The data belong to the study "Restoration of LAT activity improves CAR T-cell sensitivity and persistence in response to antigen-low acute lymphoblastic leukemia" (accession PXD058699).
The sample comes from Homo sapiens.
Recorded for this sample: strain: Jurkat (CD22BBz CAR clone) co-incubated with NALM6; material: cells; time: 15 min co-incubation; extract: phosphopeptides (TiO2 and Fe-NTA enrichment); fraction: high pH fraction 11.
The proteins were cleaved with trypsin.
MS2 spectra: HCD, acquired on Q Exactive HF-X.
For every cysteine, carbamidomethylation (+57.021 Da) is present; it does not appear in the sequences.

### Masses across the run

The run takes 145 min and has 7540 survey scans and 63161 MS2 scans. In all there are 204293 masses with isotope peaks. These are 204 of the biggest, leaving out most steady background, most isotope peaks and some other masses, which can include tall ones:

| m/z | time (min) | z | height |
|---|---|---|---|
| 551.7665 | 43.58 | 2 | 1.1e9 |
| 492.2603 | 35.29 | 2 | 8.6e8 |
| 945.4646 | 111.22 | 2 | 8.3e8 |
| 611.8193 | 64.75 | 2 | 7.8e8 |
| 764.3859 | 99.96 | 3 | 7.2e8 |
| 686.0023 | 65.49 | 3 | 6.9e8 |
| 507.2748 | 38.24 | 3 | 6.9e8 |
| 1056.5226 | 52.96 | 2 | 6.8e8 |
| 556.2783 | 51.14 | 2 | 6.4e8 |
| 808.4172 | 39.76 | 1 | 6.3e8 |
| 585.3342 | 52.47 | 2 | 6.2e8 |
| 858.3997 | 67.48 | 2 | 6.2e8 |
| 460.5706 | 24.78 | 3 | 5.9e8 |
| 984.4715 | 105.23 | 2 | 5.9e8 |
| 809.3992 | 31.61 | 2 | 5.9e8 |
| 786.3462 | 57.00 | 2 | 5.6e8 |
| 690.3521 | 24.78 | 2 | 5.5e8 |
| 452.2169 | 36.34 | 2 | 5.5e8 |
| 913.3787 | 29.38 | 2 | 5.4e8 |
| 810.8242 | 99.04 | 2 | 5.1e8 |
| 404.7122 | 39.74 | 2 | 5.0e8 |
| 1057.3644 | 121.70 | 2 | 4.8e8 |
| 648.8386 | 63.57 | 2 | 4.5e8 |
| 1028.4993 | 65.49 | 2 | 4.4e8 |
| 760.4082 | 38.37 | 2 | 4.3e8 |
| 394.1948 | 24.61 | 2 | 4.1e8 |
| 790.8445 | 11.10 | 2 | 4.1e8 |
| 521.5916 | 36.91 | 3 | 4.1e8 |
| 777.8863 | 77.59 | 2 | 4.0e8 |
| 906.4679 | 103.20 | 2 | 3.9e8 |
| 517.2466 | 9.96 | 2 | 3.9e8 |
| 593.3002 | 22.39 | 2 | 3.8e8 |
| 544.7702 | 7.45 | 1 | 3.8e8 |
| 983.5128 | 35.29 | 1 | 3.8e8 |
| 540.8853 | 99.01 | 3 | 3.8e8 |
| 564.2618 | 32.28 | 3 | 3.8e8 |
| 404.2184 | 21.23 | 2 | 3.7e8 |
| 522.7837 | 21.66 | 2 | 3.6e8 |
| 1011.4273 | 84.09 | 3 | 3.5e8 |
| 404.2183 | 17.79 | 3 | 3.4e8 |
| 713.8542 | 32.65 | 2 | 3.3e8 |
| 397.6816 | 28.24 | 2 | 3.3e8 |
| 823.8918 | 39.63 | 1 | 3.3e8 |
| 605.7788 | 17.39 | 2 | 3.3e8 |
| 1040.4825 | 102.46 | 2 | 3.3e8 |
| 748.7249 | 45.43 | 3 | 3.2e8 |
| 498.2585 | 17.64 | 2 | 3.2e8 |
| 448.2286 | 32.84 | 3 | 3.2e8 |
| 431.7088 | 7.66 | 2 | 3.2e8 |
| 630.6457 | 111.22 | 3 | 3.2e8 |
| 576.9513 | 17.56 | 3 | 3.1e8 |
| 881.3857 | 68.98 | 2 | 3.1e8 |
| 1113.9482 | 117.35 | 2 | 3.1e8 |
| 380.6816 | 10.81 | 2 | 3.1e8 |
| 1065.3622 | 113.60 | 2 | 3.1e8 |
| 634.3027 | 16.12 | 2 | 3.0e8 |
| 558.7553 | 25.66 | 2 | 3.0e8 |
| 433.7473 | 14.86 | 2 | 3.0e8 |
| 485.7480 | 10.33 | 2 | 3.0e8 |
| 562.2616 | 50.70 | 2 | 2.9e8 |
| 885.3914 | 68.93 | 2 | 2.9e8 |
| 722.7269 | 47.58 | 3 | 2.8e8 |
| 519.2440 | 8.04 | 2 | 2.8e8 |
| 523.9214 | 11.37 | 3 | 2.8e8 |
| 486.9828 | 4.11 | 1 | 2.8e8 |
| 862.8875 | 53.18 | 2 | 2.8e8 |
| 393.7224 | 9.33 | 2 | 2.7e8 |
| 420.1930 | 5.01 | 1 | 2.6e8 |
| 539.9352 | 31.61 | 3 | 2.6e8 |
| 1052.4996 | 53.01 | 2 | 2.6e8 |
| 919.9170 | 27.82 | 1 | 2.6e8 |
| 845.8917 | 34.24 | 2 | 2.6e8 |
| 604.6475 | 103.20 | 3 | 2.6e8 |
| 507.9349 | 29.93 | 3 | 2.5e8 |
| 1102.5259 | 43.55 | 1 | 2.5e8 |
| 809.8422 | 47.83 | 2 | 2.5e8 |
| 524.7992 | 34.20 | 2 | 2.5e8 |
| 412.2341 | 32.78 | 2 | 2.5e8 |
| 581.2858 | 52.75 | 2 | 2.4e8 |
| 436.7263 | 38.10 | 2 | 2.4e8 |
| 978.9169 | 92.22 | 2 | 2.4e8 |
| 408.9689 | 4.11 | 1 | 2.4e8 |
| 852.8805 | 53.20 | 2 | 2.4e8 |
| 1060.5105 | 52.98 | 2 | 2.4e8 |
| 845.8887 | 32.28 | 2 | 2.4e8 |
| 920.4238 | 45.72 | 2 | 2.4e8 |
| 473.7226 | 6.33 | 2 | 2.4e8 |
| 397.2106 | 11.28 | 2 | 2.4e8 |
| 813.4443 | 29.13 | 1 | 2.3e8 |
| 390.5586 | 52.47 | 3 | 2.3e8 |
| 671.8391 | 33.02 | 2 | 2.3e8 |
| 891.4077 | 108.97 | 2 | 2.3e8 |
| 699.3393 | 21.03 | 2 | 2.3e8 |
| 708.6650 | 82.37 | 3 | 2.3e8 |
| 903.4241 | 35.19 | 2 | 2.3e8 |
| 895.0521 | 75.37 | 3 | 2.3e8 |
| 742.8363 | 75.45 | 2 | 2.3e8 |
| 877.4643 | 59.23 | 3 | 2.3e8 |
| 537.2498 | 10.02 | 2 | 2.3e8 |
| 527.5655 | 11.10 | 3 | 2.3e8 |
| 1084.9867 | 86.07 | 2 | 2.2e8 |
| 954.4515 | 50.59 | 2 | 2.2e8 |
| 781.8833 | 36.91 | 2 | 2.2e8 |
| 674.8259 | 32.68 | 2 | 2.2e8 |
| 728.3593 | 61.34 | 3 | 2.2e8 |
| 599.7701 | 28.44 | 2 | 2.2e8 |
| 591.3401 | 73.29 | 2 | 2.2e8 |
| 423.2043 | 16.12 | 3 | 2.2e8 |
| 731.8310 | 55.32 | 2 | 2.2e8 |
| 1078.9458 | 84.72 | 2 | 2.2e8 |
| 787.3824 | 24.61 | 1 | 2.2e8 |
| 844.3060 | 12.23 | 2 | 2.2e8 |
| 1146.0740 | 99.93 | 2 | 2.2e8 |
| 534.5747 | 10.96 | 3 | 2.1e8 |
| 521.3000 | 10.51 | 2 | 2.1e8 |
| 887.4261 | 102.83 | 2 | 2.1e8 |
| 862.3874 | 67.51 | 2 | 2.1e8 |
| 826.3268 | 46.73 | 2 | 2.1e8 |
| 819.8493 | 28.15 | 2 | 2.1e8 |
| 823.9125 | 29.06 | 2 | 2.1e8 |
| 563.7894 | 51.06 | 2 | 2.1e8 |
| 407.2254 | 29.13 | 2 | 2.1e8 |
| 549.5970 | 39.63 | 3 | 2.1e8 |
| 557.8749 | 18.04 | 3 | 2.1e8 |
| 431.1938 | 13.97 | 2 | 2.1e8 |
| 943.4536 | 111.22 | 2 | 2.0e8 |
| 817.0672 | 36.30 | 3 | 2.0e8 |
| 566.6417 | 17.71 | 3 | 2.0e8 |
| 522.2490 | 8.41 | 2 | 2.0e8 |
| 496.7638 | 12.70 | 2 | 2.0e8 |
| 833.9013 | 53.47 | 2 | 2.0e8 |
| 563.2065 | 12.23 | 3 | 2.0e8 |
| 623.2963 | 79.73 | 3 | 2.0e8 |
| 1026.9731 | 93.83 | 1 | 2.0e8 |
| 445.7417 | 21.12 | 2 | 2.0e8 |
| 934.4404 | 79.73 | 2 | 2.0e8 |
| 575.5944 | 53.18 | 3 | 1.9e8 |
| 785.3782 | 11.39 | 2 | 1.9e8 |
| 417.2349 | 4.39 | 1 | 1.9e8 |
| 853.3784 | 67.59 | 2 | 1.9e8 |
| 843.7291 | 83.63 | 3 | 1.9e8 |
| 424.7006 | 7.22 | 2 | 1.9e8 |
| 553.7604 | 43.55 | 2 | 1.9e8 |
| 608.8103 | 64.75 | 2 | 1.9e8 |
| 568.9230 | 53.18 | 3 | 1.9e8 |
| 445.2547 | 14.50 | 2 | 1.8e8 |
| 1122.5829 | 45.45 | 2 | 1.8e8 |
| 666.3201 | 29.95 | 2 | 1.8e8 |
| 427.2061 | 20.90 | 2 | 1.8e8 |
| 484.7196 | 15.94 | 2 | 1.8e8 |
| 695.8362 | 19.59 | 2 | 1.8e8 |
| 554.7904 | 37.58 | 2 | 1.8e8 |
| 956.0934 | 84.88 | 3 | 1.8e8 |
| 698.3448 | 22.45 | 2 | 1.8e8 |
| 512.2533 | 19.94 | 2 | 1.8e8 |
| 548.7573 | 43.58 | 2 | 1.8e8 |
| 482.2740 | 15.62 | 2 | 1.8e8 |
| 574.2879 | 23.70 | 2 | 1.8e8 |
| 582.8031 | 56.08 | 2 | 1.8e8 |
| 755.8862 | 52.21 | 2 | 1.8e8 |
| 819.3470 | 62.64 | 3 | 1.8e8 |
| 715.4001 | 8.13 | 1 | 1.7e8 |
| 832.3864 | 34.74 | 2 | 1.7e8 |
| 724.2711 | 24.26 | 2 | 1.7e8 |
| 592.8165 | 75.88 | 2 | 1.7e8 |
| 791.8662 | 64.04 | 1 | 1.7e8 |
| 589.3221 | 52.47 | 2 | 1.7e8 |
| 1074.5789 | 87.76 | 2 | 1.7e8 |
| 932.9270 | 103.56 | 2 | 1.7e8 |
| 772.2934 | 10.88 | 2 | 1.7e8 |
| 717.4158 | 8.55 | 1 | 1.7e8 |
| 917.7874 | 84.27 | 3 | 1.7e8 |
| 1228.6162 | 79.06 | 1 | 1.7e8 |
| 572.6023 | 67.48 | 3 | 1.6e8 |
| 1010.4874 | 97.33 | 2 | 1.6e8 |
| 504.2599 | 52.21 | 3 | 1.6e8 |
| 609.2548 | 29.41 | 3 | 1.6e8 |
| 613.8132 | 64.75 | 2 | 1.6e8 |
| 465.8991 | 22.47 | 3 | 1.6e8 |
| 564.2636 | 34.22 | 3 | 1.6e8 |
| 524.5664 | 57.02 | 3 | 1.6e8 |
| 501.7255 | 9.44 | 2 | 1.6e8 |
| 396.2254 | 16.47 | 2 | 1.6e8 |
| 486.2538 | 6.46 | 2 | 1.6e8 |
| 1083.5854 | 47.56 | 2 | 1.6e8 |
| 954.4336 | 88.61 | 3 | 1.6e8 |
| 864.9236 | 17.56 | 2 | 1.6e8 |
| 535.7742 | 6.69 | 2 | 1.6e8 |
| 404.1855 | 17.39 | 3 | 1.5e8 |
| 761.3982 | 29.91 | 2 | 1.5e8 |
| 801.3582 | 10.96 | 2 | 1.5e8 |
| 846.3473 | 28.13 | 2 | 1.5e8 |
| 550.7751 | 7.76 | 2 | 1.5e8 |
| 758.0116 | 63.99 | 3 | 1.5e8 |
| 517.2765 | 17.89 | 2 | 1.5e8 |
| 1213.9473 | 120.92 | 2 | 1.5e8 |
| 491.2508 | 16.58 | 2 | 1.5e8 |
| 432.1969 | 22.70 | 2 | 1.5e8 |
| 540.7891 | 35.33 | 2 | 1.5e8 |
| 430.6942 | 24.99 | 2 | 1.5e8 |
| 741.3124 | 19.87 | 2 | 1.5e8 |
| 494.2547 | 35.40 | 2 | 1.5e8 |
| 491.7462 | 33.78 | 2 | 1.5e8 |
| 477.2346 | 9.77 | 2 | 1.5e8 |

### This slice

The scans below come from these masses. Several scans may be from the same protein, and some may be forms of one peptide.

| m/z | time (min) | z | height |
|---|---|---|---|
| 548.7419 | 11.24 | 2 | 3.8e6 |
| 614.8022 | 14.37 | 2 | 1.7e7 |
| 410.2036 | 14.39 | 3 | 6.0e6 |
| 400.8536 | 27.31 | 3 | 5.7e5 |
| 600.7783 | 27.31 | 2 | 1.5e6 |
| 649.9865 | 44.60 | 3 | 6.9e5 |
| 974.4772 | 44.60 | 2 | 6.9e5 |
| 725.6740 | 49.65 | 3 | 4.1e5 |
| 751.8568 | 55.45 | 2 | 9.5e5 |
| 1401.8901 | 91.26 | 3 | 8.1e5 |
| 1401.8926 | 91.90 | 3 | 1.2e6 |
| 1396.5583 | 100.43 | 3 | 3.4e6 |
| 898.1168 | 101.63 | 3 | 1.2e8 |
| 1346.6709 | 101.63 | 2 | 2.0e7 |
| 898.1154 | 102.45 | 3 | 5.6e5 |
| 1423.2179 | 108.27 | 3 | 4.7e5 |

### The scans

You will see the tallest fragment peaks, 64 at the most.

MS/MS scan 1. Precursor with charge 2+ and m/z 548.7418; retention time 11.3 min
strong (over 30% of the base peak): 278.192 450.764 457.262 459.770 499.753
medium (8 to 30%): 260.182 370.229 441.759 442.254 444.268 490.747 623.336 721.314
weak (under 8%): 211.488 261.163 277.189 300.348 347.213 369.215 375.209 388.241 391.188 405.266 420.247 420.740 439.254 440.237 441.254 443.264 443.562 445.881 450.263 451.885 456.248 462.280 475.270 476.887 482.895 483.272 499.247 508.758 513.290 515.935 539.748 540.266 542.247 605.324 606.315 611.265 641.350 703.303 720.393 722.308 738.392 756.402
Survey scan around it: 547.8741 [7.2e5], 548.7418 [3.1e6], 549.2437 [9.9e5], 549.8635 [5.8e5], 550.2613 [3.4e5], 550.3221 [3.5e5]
Candidates, best first:
1) R[Label:13C(6)]PQS[Phospho]PS[Phospho]PR[Label:13C(6)] (near certain)
Annotated peaks: 260.182 b_2, 261.163 y_2-NH3, 278.192 y_2, 347.213 y_3-H3PO4, 370.229 b_3-H2O, 388.241 b_3, 444.268 y_4-H3PO4, 457.262 b_4-H3PO4, 499.753 precursor-H3PO4²⁺, 542.247 y_4, 611.265 y_5-H3PO4, 721.314 b_6-H3PO4

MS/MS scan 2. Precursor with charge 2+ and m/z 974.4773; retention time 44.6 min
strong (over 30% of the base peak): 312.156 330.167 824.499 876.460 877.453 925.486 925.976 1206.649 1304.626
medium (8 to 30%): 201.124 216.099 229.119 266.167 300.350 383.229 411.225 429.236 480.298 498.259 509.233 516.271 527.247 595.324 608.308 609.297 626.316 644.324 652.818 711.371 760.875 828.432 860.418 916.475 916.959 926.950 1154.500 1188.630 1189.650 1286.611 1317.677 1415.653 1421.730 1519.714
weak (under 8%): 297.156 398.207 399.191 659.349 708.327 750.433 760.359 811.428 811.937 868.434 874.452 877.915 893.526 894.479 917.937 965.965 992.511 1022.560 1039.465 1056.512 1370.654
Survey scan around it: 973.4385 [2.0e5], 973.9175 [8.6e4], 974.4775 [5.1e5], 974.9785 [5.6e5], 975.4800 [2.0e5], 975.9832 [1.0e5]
Candidates, best first:
1) VETVSQPSES[Phospho]PK[Label:2H(4)]DTIDK[Label:2H(4)] (near certain)
Annotated peaks: 201.124 a_2, 216.099 int SQ, 229.119 b_2, 266.167 y_2, 312.156 b_3-H2O, 330.167 b_3, 411.225 b_4-H2O, 429.236 b_4, 480.298 y_4, 498.259 b_5-H2O, 516.271 b_5, 595.324 y_5, 626.316 b_6-H2O, 644.324 b_6, 652.818 y_11²⁺, 708.327 y_12-NH3²⁺, 711.371 y_13-H3PO4²⁺, 760.359 y_13²⁺, 811.428 y_15-H3PO4²⁺, 811.937 y_15-H3PO4²⁺+i, 824.499 y_7, 860.418 y_15²⁺, 893.526 y_8-H3PO4, 925.486 precursor-H3PO4²⁺, 965.965 precursor-NH3²⁺, 1022.560 y_9-H3PO4, 1206.649 y_11-H3PO4, 1286.611 y_11-H2O, 1304.626 y_11, 1415.653 y_12-NH3, 1421.730 y_13-H3PO4, 1519.714 y_13

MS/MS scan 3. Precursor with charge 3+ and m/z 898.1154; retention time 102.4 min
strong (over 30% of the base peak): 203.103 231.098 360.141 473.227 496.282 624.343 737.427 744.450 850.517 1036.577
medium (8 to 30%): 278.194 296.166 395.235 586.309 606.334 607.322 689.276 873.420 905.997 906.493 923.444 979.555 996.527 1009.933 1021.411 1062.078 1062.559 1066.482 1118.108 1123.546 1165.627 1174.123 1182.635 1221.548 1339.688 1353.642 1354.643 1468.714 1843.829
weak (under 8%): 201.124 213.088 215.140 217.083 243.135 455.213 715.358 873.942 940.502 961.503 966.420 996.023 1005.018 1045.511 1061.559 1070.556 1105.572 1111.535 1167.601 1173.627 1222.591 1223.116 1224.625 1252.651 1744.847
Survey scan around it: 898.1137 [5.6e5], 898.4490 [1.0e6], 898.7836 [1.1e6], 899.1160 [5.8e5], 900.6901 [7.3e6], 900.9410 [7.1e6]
Candidates, best first:
1) TEELIES[Phospho]PK[Label:2H(4)]LESSEGEIIQTVDR[Label:13C(6)] (near certain)
Annotated peaks: 201.124 int TV, 203.103 a_2, 213.088 b_2-H2O, 215.140 int EL-CO, 217.083 int ES, 231.098 b_2, 243.135 int EL, 296.166 y_2, 360.141 b_3, 395.235 y_3, 455.213 b_4-H2O, 473.227 b_4, 496.282 y_4, 586.309 b_5, 606.334 y_5-H2O, 607.322 y_5-NH3, 624.343 y_5, 715.358 b_6, 737.427 y_6, 850.517 y_7, 905.997 y_16²⁺, 906.493 y_16²⁺+i, 940.502 y_17-H3PO4²⁺, 979.555 y_8, 1005.018 y_18-H3PO4²⁺, 1036.577 y_9, 1045.511 y_18-NH3²⁺, 1061.559 y_19-H3PO4²⁺, 1111.535 b_9, 1118.108 y_20-H3PO4²⁺, 1165.627 y_10, 1182.635 y_21-H3PO4²⁺, 1223.116 y_21-NH3²⁺, 1224.625 b_10, 1252.651 y_11, 1339.688 y_12, 1353.642 b_11, 1354.643 b_11+i, 1468.714 y_13, 1744.847 b_16-H3PO4

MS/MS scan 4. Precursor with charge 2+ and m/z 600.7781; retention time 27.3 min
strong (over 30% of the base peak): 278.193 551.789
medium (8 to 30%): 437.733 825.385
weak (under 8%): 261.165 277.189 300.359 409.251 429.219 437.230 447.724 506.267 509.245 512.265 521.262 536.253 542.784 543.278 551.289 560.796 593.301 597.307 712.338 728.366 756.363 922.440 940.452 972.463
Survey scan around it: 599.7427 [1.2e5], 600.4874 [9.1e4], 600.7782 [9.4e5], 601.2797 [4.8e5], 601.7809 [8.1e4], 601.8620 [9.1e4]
Candidates, best first:
1) IDR[Label:13C(6)]DSYS[Phospho]PR[Label:13C(6)] (near certain)
Annotated peaks: 261.165 y_2-NH3, 278.193 y_2, 437.733 y_7-H3PO4²⁺, 506.267 b_4, 551.789 precursor-H3PO4²⁺, 593.301 b_5, 597.307 y_5-H3PO4, 712.338 y_6-H3PO4, 728.366 a_6, 756.363 b_6, 825.385 b_7-H3PO4, 922.440 b_8-H3PO4

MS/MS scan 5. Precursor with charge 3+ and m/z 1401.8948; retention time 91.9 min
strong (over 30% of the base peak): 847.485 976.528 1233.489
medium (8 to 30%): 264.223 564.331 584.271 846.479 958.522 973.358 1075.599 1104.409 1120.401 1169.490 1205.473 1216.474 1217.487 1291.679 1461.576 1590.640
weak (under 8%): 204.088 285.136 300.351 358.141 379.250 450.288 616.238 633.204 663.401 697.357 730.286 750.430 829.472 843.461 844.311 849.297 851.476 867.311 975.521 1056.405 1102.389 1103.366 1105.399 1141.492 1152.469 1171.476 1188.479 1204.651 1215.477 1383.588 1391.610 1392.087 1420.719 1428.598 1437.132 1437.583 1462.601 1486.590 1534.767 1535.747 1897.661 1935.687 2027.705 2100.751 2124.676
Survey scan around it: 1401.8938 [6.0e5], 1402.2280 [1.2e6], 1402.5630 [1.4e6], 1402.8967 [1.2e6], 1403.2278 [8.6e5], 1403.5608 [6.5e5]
Candidates, best first:
1) HFSEDNNEM[Oxidation]IPMECDSFCS[Phospho]DQNESEVEPSVNADLK[Label:2H(4)] (toss-up)
2) HFSEDNNEM[Oxidation]IPMECDS[Phospho]FCSDQNESEVEPSVNADLK[Label:2H(4)] (toss-up)
Annotated peaks (best match): 264.223 y_2, 285.136 b_2, 379.250 y_3, 450.288 y_4, 564.331 y_5, 584.271 int PSVNAD, 616.238 b_5, 633.204 int PMECD, 663.401 y_6, 730.286 b_6, 750.430 y_7, 829.472 y_8-H2O, 847.485 y_8, 867.311 b_14-NH3²⁺, 958.522 y_9-H2O, 973.358 b_8, 976.528 y_9, 1056.405 b_9-CH4SO, 1075.599 y_10, 1102.389 b_9-H2O, 1103.366 b_9-NH3, 1120.401 b_9, 1169.490 b_10-CH4SO, 1204.651 y_11, 1215.477 b_10-H2O, 1216.474 b_10-NH3, 1233.489 b_10, 1291.679 y_12, 1420.719 y_13, 1461.576 b_12, 1534.767 y_14, 1590.640 b_13, 1935.687 b_16-NH3

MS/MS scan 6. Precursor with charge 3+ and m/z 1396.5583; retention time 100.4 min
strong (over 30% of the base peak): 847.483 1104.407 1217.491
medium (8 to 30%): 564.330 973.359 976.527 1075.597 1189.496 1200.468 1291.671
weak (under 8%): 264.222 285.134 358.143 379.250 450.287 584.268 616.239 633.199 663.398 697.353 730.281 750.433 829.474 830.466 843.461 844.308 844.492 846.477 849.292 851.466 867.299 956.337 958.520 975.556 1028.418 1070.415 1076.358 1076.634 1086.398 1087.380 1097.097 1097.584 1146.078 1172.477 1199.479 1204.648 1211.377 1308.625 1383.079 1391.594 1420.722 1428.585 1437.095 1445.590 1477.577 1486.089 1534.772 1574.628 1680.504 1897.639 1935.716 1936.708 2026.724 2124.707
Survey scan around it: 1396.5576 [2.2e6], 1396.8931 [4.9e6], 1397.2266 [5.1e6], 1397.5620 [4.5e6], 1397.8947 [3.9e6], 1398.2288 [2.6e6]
Candidates, best first:
1) HFSEDNNEMIPMECDSFCS[Phospho]DQNESEVEPSVNADLK[Label:2H(4)] (likely)
2) HFSEDNNEMIPMECDS[Phospho]FCSDQNESEVEPSVNADLK[Label:2H(4)] (long shot)
Annotated peaks (best match): 264.222 y_2, 285.134 b_2, 358.143 int PME, 379.250 y_3, 450.287 y_4, 564.330 y_5, 584.268 int PSVNAD, 616.239 b_5, 633.199 int PMECD, 663.398 y_6, 730.281 b_6, 750.433 y_7, 829.474 y_8-H2O, 830.466 y_8-NH3, 847.483 y_8, 956.337 b_8-NH3, 958.520 y_9-H2O, 973.359 b_8, 976.527 y_9, 1075.597 y_10, 1086.398 b_9-H2O, 1087.380 b_9-NH3, 1104.407 b_9, 1189.496 a_10, 1199.479 b_10-H2O, 1200.468 b_10-NH3, 1204.648 y_11, 1217.491 b_10, 1291.671 y_12, 1420.722 y_13, 1437.095 y_25-H3PO4²⁺, 1445.590 b_12, 1477.577 y_25-NH3²⁺, 1486.089 y_25²⁺, 1574.628 b_13, 1936.708 b_16

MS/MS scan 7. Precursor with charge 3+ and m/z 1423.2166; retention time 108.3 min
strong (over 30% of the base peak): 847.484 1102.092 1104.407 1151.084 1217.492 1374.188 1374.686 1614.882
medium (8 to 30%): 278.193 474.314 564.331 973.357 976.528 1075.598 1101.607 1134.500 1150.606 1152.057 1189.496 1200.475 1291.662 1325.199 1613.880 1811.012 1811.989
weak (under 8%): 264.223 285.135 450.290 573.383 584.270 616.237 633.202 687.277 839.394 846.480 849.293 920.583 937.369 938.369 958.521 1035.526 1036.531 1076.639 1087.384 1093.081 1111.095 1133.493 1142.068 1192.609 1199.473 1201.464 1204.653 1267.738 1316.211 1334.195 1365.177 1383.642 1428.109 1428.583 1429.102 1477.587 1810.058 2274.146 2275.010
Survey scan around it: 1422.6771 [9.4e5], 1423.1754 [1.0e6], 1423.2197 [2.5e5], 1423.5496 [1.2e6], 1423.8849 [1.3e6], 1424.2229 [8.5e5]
Candidates, best first:
1) HFSEDNNEMIPMECDS[Phospho]FCS[Phospho]DQNESEVEPSVNADLK[Label:2H(4)] (likely)
2) HFSEDNNEMIPMECDS[Phospho]FCSDQNES[Phospho]EVEPSVNADLK[Label:2H(4)] (long shot)
3) HFSEDNNEMIPMECDSFCS[Phospho]DQNES[Phospho]EVEPSVNADLK[Label:2H(4)] (long shot)
Annotated peaks (best match): 264.223 y_2, 285.135 b_2, 450.290 y_4, 564.331 y_5, 584.270 int PSVNAD, 616.237 b_5, 633.202 int PMECD, 847.484 y_8, 958.521 y_9-H2O, 976.528 y_9, 1075.598 y_10, 1087.384 b_9-NH3, 1104.407 b_9, 1189.496 a_10, 1199.473 b_10-H2O, 1200.475 b_10-NH3, 1201.464 y_20-NH3²⁺, 1217.492 b_10, 1291.662 y_12

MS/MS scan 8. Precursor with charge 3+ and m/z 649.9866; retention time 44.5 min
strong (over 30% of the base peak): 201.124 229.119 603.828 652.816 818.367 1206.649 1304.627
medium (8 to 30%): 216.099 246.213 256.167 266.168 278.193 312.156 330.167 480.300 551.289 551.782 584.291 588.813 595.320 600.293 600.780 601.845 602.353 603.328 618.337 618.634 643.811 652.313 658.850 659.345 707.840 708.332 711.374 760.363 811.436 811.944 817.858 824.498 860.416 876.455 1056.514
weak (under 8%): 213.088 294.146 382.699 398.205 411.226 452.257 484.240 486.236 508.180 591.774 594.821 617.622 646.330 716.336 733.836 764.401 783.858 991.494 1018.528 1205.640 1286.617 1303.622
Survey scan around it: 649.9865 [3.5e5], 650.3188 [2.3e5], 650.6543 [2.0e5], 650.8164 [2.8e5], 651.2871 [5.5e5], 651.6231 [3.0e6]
The same neutral mass as scan 2, in a different charge state and at about the same time. Recurring here: scan 2's y_2, y_4, y_5, y_7, y_11, y_11²⁺, y_13²⁺ and y_15²⁺.
Candidates, best first:
1) VETVSQPSES[Phospho]PK[Label:2H(4)]DTIDK[Label:2H(4)] (near certain)
Annotated peaks: 201.124 a_2, 216.099 int SQ, 229.119 b_2, 266.168 y_2, 312.156 b_3-H2O, 330.167 b_3, 411.226 b_4-H2O, 480.300 y_4, 595.320 y_5, 603.828 y_11-H3PO4²⁺, 643.811 y_11-H2O²⁺, 652.816 y_11²⁺, 707.840 y_12-H2O²⁺, 708.332 y_12-NH3²⁺, 711.374 y_13-H3PO4²⁺, 760.363 y_13²⁺, 811.436 y_15-H3PO4²⁺, 811.944 y_15-H3PO4²⁺+i, 824.498 y_7, 860.416 y_15²⁺, 991.494 y_8, 1206.649 y_11-H3PO4, 1286.617 y_11-H2O, 1304.627 y_11

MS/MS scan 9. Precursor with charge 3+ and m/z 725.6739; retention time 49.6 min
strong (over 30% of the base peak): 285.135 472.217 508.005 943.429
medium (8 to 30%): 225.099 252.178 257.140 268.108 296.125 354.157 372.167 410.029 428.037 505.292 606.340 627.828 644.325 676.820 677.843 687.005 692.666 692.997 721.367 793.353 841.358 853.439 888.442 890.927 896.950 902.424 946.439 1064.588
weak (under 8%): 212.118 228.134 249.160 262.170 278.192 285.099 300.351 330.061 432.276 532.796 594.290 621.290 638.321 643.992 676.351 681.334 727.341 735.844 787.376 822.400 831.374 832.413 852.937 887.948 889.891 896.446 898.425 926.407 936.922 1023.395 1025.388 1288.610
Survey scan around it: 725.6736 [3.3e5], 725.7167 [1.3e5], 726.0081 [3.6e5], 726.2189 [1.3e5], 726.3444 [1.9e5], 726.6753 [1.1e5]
Candidates, best first:
1) FHSPSTTWS[Phospho]PNK[Label:2H(4)]DTPQEK[Label:2H(4)] (likely)
2) FHSPSTT[Phospho]WSPNK[Label:2H(4)]DTPQEK[Label:2H(4)] (long shot)
Annotated peaks (best match): 257.140 a_2, 262.170 y_2-H2O, 285.135 b_2, 354.157 b_3-H2O, 372.167 b_3, 505.292 y_4, 532.796 y_9²⁺, 606.340 y_5, 721.367 y_6, 853.439 y_15-H3PO4²⁺, 896.950 y_16-H3PO4²⁺, 902.424 y_15²⁺, 1064.588 y_9

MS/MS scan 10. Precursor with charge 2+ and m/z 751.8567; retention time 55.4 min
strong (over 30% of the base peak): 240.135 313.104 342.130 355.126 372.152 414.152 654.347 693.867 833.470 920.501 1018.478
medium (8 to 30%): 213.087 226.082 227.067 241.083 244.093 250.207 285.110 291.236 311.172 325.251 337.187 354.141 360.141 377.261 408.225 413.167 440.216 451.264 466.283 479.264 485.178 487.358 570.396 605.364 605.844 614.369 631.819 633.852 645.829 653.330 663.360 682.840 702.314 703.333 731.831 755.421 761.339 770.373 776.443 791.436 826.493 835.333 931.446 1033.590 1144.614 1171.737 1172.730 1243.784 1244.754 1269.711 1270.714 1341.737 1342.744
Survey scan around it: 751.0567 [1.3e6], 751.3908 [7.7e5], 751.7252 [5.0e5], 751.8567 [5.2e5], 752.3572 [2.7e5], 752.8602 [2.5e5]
Candidates, best first:
1) QDQISGLS[Phospho]QSEVK[Label:2H(4)] (near certain)
Annotated peaks: 226.082 b_2-H2O, 227.067 b_2-NH3, 244.093 b_2, 250.207 y_2, 354.141 b_3-H2O, 355.126 b_3-NH3, 372.152 b_3, 466.283 y_4, 663.360 y_6-H3PO4, 761.339 y_6, 776.443 y_7-H3PO4, 833.470 y_8-H3PO4, 920.501 y_9-H3PO4, 931.446 y_8, 1018.478 y_9, 1033.590 y_10-H3PO4

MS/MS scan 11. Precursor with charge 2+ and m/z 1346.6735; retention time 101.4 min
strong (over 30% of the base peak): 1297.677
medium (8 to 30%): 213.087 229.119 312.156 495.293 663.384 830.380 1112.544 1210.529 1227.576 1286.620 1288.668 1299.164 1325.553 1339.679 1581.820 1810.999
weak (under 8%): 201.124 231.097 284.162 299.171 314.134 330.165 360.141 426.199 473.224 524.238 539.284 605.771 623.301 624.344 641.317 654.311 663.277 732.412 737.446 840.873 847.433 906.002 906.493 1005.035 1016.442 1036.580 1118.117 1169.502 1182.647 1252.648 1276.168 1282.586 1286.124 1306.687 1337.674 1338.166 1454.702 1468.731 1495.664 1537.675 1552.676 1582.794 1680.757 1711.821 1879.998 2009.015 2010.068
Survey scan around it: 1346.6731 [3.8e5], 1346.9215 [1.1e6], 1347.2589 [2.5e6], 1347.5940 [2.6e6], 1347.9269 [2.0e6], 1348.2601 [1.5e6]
The same neutral mass as scan 3, in a different charge state. Shared peaks include that scan's b_3, b_4, y_5, y_9, y_11, y_12, y_13 and y_16²⁺.
Candidates, best first:
1) TEELIES[Phospho]PK[Label:2H(4)]LESSEGEIIQTVDR[Label:13C(6)] (near certain)
Annotated peaks: 201.124 int TV, 213.087 b_2-H2O, 231.097 b_2, 312.156 int LES-H2O, 330.165 int LES, 360.141 b_3, 473.224 b_4, 624.344 y_5, 906.002 y_16²⁺, 1005.035 y_18-H3PO4²⁺, 1036.580 y_9, 1118.117 y_20-H3PO4²⁺, 1182.647 y_21-H3PO4²⁺, 1252.648 y_11, 1297.677 precursor-H3PO4²⁺, 1337.674 precursor-H2O²⁺, 1338.166 precursor-NH3²⁺, 1339.679 y_12, 1468.731 y_13, 1581.820 y_14, 1810.999 y_16, 1879.998 y_17-H3PO4, 2009.015 y_18-H3PO4

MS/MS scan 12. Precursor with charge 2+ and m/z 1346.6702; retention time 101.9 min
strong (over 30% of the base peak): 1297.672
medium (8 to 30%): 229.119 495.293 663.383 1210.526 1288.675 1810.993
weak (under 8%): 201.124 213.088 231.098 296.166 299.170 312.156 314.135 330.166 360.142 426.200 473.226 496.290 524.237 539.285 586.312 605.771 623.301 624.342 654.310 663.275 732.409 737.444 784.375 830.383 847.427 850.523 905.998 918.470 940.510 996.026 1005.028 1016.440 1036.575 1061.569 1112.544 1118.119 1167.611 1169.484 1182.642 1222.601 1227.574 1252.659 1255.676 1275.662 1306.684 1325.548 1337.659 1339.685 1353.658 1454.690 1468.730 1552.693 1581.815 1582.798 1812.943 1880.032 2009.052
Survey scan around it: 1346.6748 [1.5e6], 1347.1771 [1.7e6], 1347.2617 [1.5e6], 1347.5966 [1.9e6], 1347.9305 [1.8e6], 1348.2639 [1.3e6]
The same neutral mass as scan 3, in a different charge state. The peaks in common include scan 3's y_4, y_5, y_7, y_9, y_11, y_12, y_13 and y_16²⁺.
Candidates, best first:
1) TEELIES[Phospho]PK[Label:2H(4)]LESSEGEIIQTVDR[Label:13C(6)] (near certain)
Annotated peaks: 201.124 int TV, 213.088 b_2-H2O, 231.098 b_2, 296.166 y_2, 312.156 int LES-H2O, 330.166 int LES, 360.142 b_3, 473.226 b_4, 496.290 y_4, 586.312 b_5, 624.342 y_5, 784.375 b_7-H3PO4, 850.523 y_7, 905.998 y_16²⁺, 940.510 y_17-H3PO4²⁺, 1005.028 y_18-H3PO4²⁺, 1036.575 y_9, 1061.569 y_19-H3PO4²⁺, 1118.119 y_20-H3PO4²⁺, 1182.642 y_21-H3PO4²⁺, 1252.659 y_11, 1255.676 b_11-H3PO4, 1297.672 precursor-H3PO4²⁺, 1337.659 precursor-H2O²⁺, 1339.685 y_12, 1353.658 b_11, 1468.730 y_13, 1581.815 y_14, 1810.993 y_16, 1880.032 y_17-H3PO4, 2009.052 y_18-H3PO4

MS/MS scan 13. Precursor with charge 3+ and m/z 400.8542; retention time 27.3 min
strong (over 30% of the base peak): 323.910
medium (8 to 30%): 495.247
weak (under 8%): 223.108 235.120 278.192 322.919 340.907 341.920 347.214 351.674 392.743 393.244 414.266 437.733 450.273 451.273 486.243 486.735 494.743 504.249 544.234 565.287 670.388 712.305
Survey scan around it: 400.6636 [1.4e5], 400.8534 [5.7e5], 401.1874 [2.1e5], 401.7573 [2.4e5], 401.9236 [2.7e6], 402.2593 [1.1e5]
Candidates, best first:
1) IDR[Label:13C(6)]DSYS[Phospho]PR[Label:13C(6)] (very likely)
2) IDR[Label:13C(6)]DS[Phospho]YSPR[Label:13C(6)] (long shot)
Annotated peaks (best match): 278.192 y_2, 347.214 y_3-H3PO4, 437.733 y_7-H3PO4²⁺, 495.247 y_8-H3PO4²⁺, 544.234 y_8²⁺

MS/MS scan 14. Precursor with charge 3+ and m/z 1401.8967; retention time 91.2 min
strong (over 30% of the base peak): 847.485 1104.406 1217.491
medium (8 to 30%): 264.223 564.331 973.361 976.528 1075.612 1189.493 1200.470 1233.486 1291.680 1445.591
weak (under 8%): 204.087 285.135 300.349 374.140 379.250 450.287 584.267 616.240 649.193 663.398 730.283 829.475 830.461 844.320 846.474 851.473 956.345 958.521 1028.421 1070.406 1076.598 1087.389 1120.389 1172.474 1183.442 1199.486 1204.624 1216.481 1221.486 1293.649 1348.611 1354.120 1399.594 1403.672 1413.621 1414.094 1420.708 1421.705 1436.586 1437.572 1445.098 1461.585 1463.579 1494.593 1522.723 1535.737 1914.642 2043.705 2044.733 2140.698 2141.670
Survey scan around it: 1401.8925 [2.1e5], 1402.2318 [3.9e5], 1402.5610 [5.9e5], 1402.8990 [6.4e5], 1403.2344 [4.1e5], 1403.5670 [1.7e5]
Candidates, best first:
1) HFSEDNNEMIPM[Oxidation]ECDS[Phospho]FCSDQNESEVEPSVNADLK[Label:2H(4)] (very likely)
Annotated peaks: 264.223 y_2, 285.135 b_2, 374.140 int PM[Oxidation]E, 379.250 y_3, 450.287 y_4, 564.331 y_5, 584.267 int PSVNAD, 616.240 b_5, 649.193 int PM[Oxidation]ECD, 663.398 y_6, 730.283 b_6, 829.475 y_8-H2O, 830.461 y_8-NH3, 844.320 b_7, 847.485 y_8, 956.345 b_8-NH3, 958.521 y_9-H2O, 973.361 b_8, 976.528 y_9, 1087.389 b_9-NH3, 1104.406 b_9, 1189.493 a_10, 1199.486 b_10-H2O, 1200.470 b_10-NH3, 1217.491 b_10, 1291.680 y_12, 1420.708 y_13, 1421.705 y_13+i, 1445.098 y_25-H3PO4²⁺, 1445.591 y_25-H3PO4²⁺+i, 1461.585 b_12

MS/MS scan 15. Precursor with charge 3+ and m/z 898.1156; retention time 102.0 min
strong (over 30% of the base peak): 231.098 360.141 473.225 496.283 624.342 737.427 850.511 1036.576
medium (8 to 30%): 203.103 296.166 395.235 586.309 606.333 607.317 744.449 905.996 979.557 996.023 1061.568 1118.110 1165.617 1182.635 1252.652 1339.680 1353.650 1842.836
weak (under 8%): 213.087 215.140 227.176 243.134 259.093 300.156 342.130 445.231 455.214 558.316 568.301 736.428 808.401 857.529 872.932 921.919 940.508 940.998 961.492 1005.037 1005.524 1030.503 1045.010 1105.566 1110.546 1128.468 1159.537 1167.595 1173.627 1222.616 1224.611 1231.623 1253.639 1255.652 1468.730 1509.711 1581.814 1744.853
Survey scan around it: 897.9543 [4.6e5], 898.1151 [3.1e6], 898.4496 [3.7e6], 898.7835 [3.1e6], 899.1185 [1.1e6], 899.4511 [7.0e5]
Same precursor as scan 3 and at about the same time. Shared peaks include that scan's y_7, y_8, y_9, y_10, y_11, y_12, y_13 and y_16²⁺.
Candidates, best first:
1) TEELIES[Phospho]PK[Label:2H(4)]LESSEGEIIQTVDR[Label:13C(6)] (near certain)
Annotated peaks: 203.103 a_2, 213.087 b_2-H2O, 215.140 int EL-CO, 227.176 int LI, 231.098 b_2, 243.134 int EL, 259.093 int EE, 296.166 y_2, 300.156 int GEI, 342.130 b_3-H2O, 360.141 b_3, 395.235 y_3, 445.231 a_4, 455.214 b_4-H2O, 473.225 b_4, 496.283 y_4, 558.316 a_5, 568.301 b_5-H2O, 586.309 b_5, 606.333 y_5-H2O, 607.317 y_5-NH3, 624.342 y_5, 737.427 y_6, 808.401 b_15-H3PO4²⁺, 850.511 y_7, 872.932 b_16-H3PO4²⁺, 905.996 y_16²⁺, 921.919 b_16²⁺, 940.508 y_17-H3PO4²⁺, 979.557 y_8, 1005.037 y_18-H3PO4²⁺, 1036.576 y_9, 1045.010 y_18-H2O²⁺, 1061.568 y_19-H3PO4²⁺, 1118.110 y_20-H3PO4²⁺, 1165.617 y_10, 1182.635 y_21-H3PO4²⁺, 1222.616 y_21-H2O²⁺, 1224.611 b_10, 1231.623 y_21²⁺, 1252.652 y_11, 1339.680 y_12, 1353.650 b_11, 1468.730 y_13, 1509.711 b_13-H2O, 1581.814 y_14, 1744.853 b_16-H3PO4, 1842.836 b_16

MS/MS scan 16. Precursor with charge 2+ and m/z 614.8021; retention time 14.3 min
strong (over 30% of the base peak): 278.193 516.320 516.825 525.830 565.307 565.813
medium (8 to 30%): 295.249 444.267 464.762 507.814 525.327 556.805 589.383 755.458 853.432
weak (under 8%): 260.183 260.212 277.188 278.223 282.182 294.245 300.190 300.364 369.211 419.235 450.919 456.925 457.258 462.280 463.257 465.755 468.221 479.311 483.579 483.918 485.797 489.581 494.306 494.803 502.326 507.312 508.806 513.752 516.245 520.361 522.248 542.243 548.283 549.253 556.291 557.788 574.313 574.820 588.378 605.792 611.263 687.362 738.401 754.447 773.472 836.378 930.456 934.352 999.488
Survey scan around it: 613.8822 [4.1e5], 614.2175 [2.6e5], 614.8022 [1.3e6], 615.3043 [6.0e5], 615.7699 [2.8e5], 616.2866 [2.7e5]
Relative to scan 1, this peptide measures about 132.12 Da heavier. The peaks in common include that scan's y_2 and y_4. Moved by the same mass: scan 1's b_3 to 520.361 (b_4 here).
Candidates, best first:
1) K[Label:2H(4)]R[Label:13C(6)]PQS[Phospho]PS[Phospho]PR[Label:13C(6)] (near certain)
Annotated peaks: 260.183 y_2-H2O, 278.193 y_2, 278.223 b_2-NH3, 295.249 b_2, 444.267 y_4-H3PO4, 520.361 b_4, 542.243 y_4, 565.813 precursor-H3PO4²⁺, 589.383 b_5-H3PO4, 605.792 precursor-H2O²⁺, 611.263 y_5-H3PO4, 687.362 b_5, 836.378 y_7-H3PO4, 853.432 b_7-H3PO4, 934.352 y_7

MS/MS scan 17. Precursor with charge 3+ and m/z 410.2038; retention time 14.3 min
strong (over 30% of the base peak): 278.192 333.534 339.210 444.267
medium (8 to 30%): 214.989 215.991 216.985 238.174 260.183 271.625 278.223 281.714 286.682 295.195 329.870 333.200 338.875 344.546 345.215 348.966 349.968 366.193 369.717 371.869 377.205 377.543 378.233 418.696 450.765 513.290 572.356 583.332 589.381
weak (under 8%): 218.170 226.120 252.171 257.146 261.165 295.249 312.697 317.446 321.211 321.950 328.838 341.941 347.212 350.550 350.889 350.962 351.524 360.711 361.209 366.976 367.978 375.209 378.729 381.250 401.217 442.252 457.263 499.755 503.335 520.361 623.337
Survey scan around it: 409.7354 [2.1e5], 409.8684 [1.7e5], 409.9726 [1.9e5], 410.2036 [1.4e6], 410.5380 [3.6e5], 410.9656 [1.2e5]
Same neutral mass as scan 16, at another charge and at about the same time. Shared peaks include scan 16's b_2, b_4 and y_2.
Candidates, best first:
1) K[Label:2H(4)]R[Label:13C(6)]PQS[Phospho]PS[Phospho]PR[Label:13C(6)] (near certain)
Annotated peaks: 252.171 b_4-NH3²⁺, 260.183 y_2-H2O, 261.165 y_2-NH3, 271.625 y_4²⁺, 278.192 y_2, 278.223 b_2-NH3, 295.195 b_5-H3PO4²⁺, 295.249 b_2, 347.212 y_3-H3PO4, 377.543 precursor-H3PO4³⁺, 418.696 y_7-H3PO4²⁺, 444.267 y_4-H3PO4, 499.755 y_8-H3PO4²⁺, 503.335 b_4-NH3, 520.361 b_4, 589.381 b_5-H3PO4

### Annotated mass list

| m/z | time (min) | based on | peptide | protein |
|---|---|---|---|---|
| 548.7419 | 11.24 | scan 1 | R[Label:13C(6)]PQS[Phospho]PS[Phospho]PR[Label:13C(6)] | SCAF11 |
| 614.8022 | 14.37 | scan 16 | K[Label:2H(4)]R[Label:13C(6)]PQS[Phospho]PS[Phospho]PR[Label:13C(6)] | SCAF11 |
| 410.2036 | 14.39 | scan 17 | K[Label:2H(4)]R[Label:13C(6)]PQS[Phospho]PS[Phospho]PR[Label:13C(6)] | SCAF11 |
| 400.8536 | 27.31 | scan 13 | IDR[Label:13C(6)]DSYS[Phospho]PR[Label:13C(6)] (site uncertain) | SCAF11 |
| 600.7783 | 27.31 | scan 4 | IDR[Label:13C(6)]DSYS[Phospho]PR[Label:13C(6)] | SCAF11 |
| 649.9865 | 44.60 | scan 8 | VETVSQPSES[Phospho]PK[Label:2H(4)]DTIDK[Label:2H(4)] | SCAF11 |
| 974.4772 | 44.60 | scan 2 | VETVSQPSES[Phospho]PK[Label:2H(4)]DTIDK[Label:2H(4)] | SCAF11 |
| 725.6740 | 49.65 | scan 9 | FHSPSTTWS[Phospho]PNK[Label:2H(4)]DTPQEK[Label:2H(4)] (site uncertain) | SCAF11 |
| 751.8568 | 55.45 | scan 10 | QDQISGLS[Phospho]QSEVK[Label:2H(4)] | SCAF11 |
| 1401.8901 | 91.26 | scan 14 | HFSEDNNEMIPM[Oxidation]ECDS[Phospho]FCSDQNESEVEPSVNADLK[Label:2H(4)] | SCAF11 |
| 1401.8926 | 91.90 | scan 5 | HFSEDNNEM[Oxidation]IPMECDSFCS[Phospho]DQNESEVEPSVNADLK[Label:2H(4)] (site uncertain) | SCAF11 |
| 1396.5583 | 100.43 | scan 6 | HFSEDNNEMIPMECDSFCS[Phospho]DQNESEVEPSVNADLK[Label:2H(4)] (site uncertain) | SCAF11 |
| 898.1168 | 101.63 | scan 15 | TEELIES[Phospho]PK[Label:2H(4)]LESSEGEIIQTVDR[Label:13C(6)] | SCAF11 |
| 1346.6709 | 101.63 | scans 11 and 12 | TEELIES[Phospho]PK[Label:2H(4)]LESSEGEIIQTVDR[Label:13C(6)] | SCAF11 |
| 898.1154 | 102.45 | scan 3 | TEELIES[Phospho]PK[Label:2H(4)]LESSEGEIIQTVDR[Label:13C(6)] | SCAF11 |
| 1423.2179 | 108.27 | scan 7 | HFSEDNNEMIPMECDS[Phospho]FCS[Phospho]DQNESEVEPSVNADLK[Label:2H(4)] (site uncertain) | SCAF11 |

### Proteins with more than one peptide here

- Scans 1, 2, 3, 4, 5, 6, 7, 8, 9, 10, 11, 12, 13, 14, 15, 16 and 17: 8 peptides of Protein SCAF11 (SCAF11, Q99590). These scans cover residues 526-538, 602-624, 708-742, 767-783, 794-820 and 957-965 of its 1463 residues.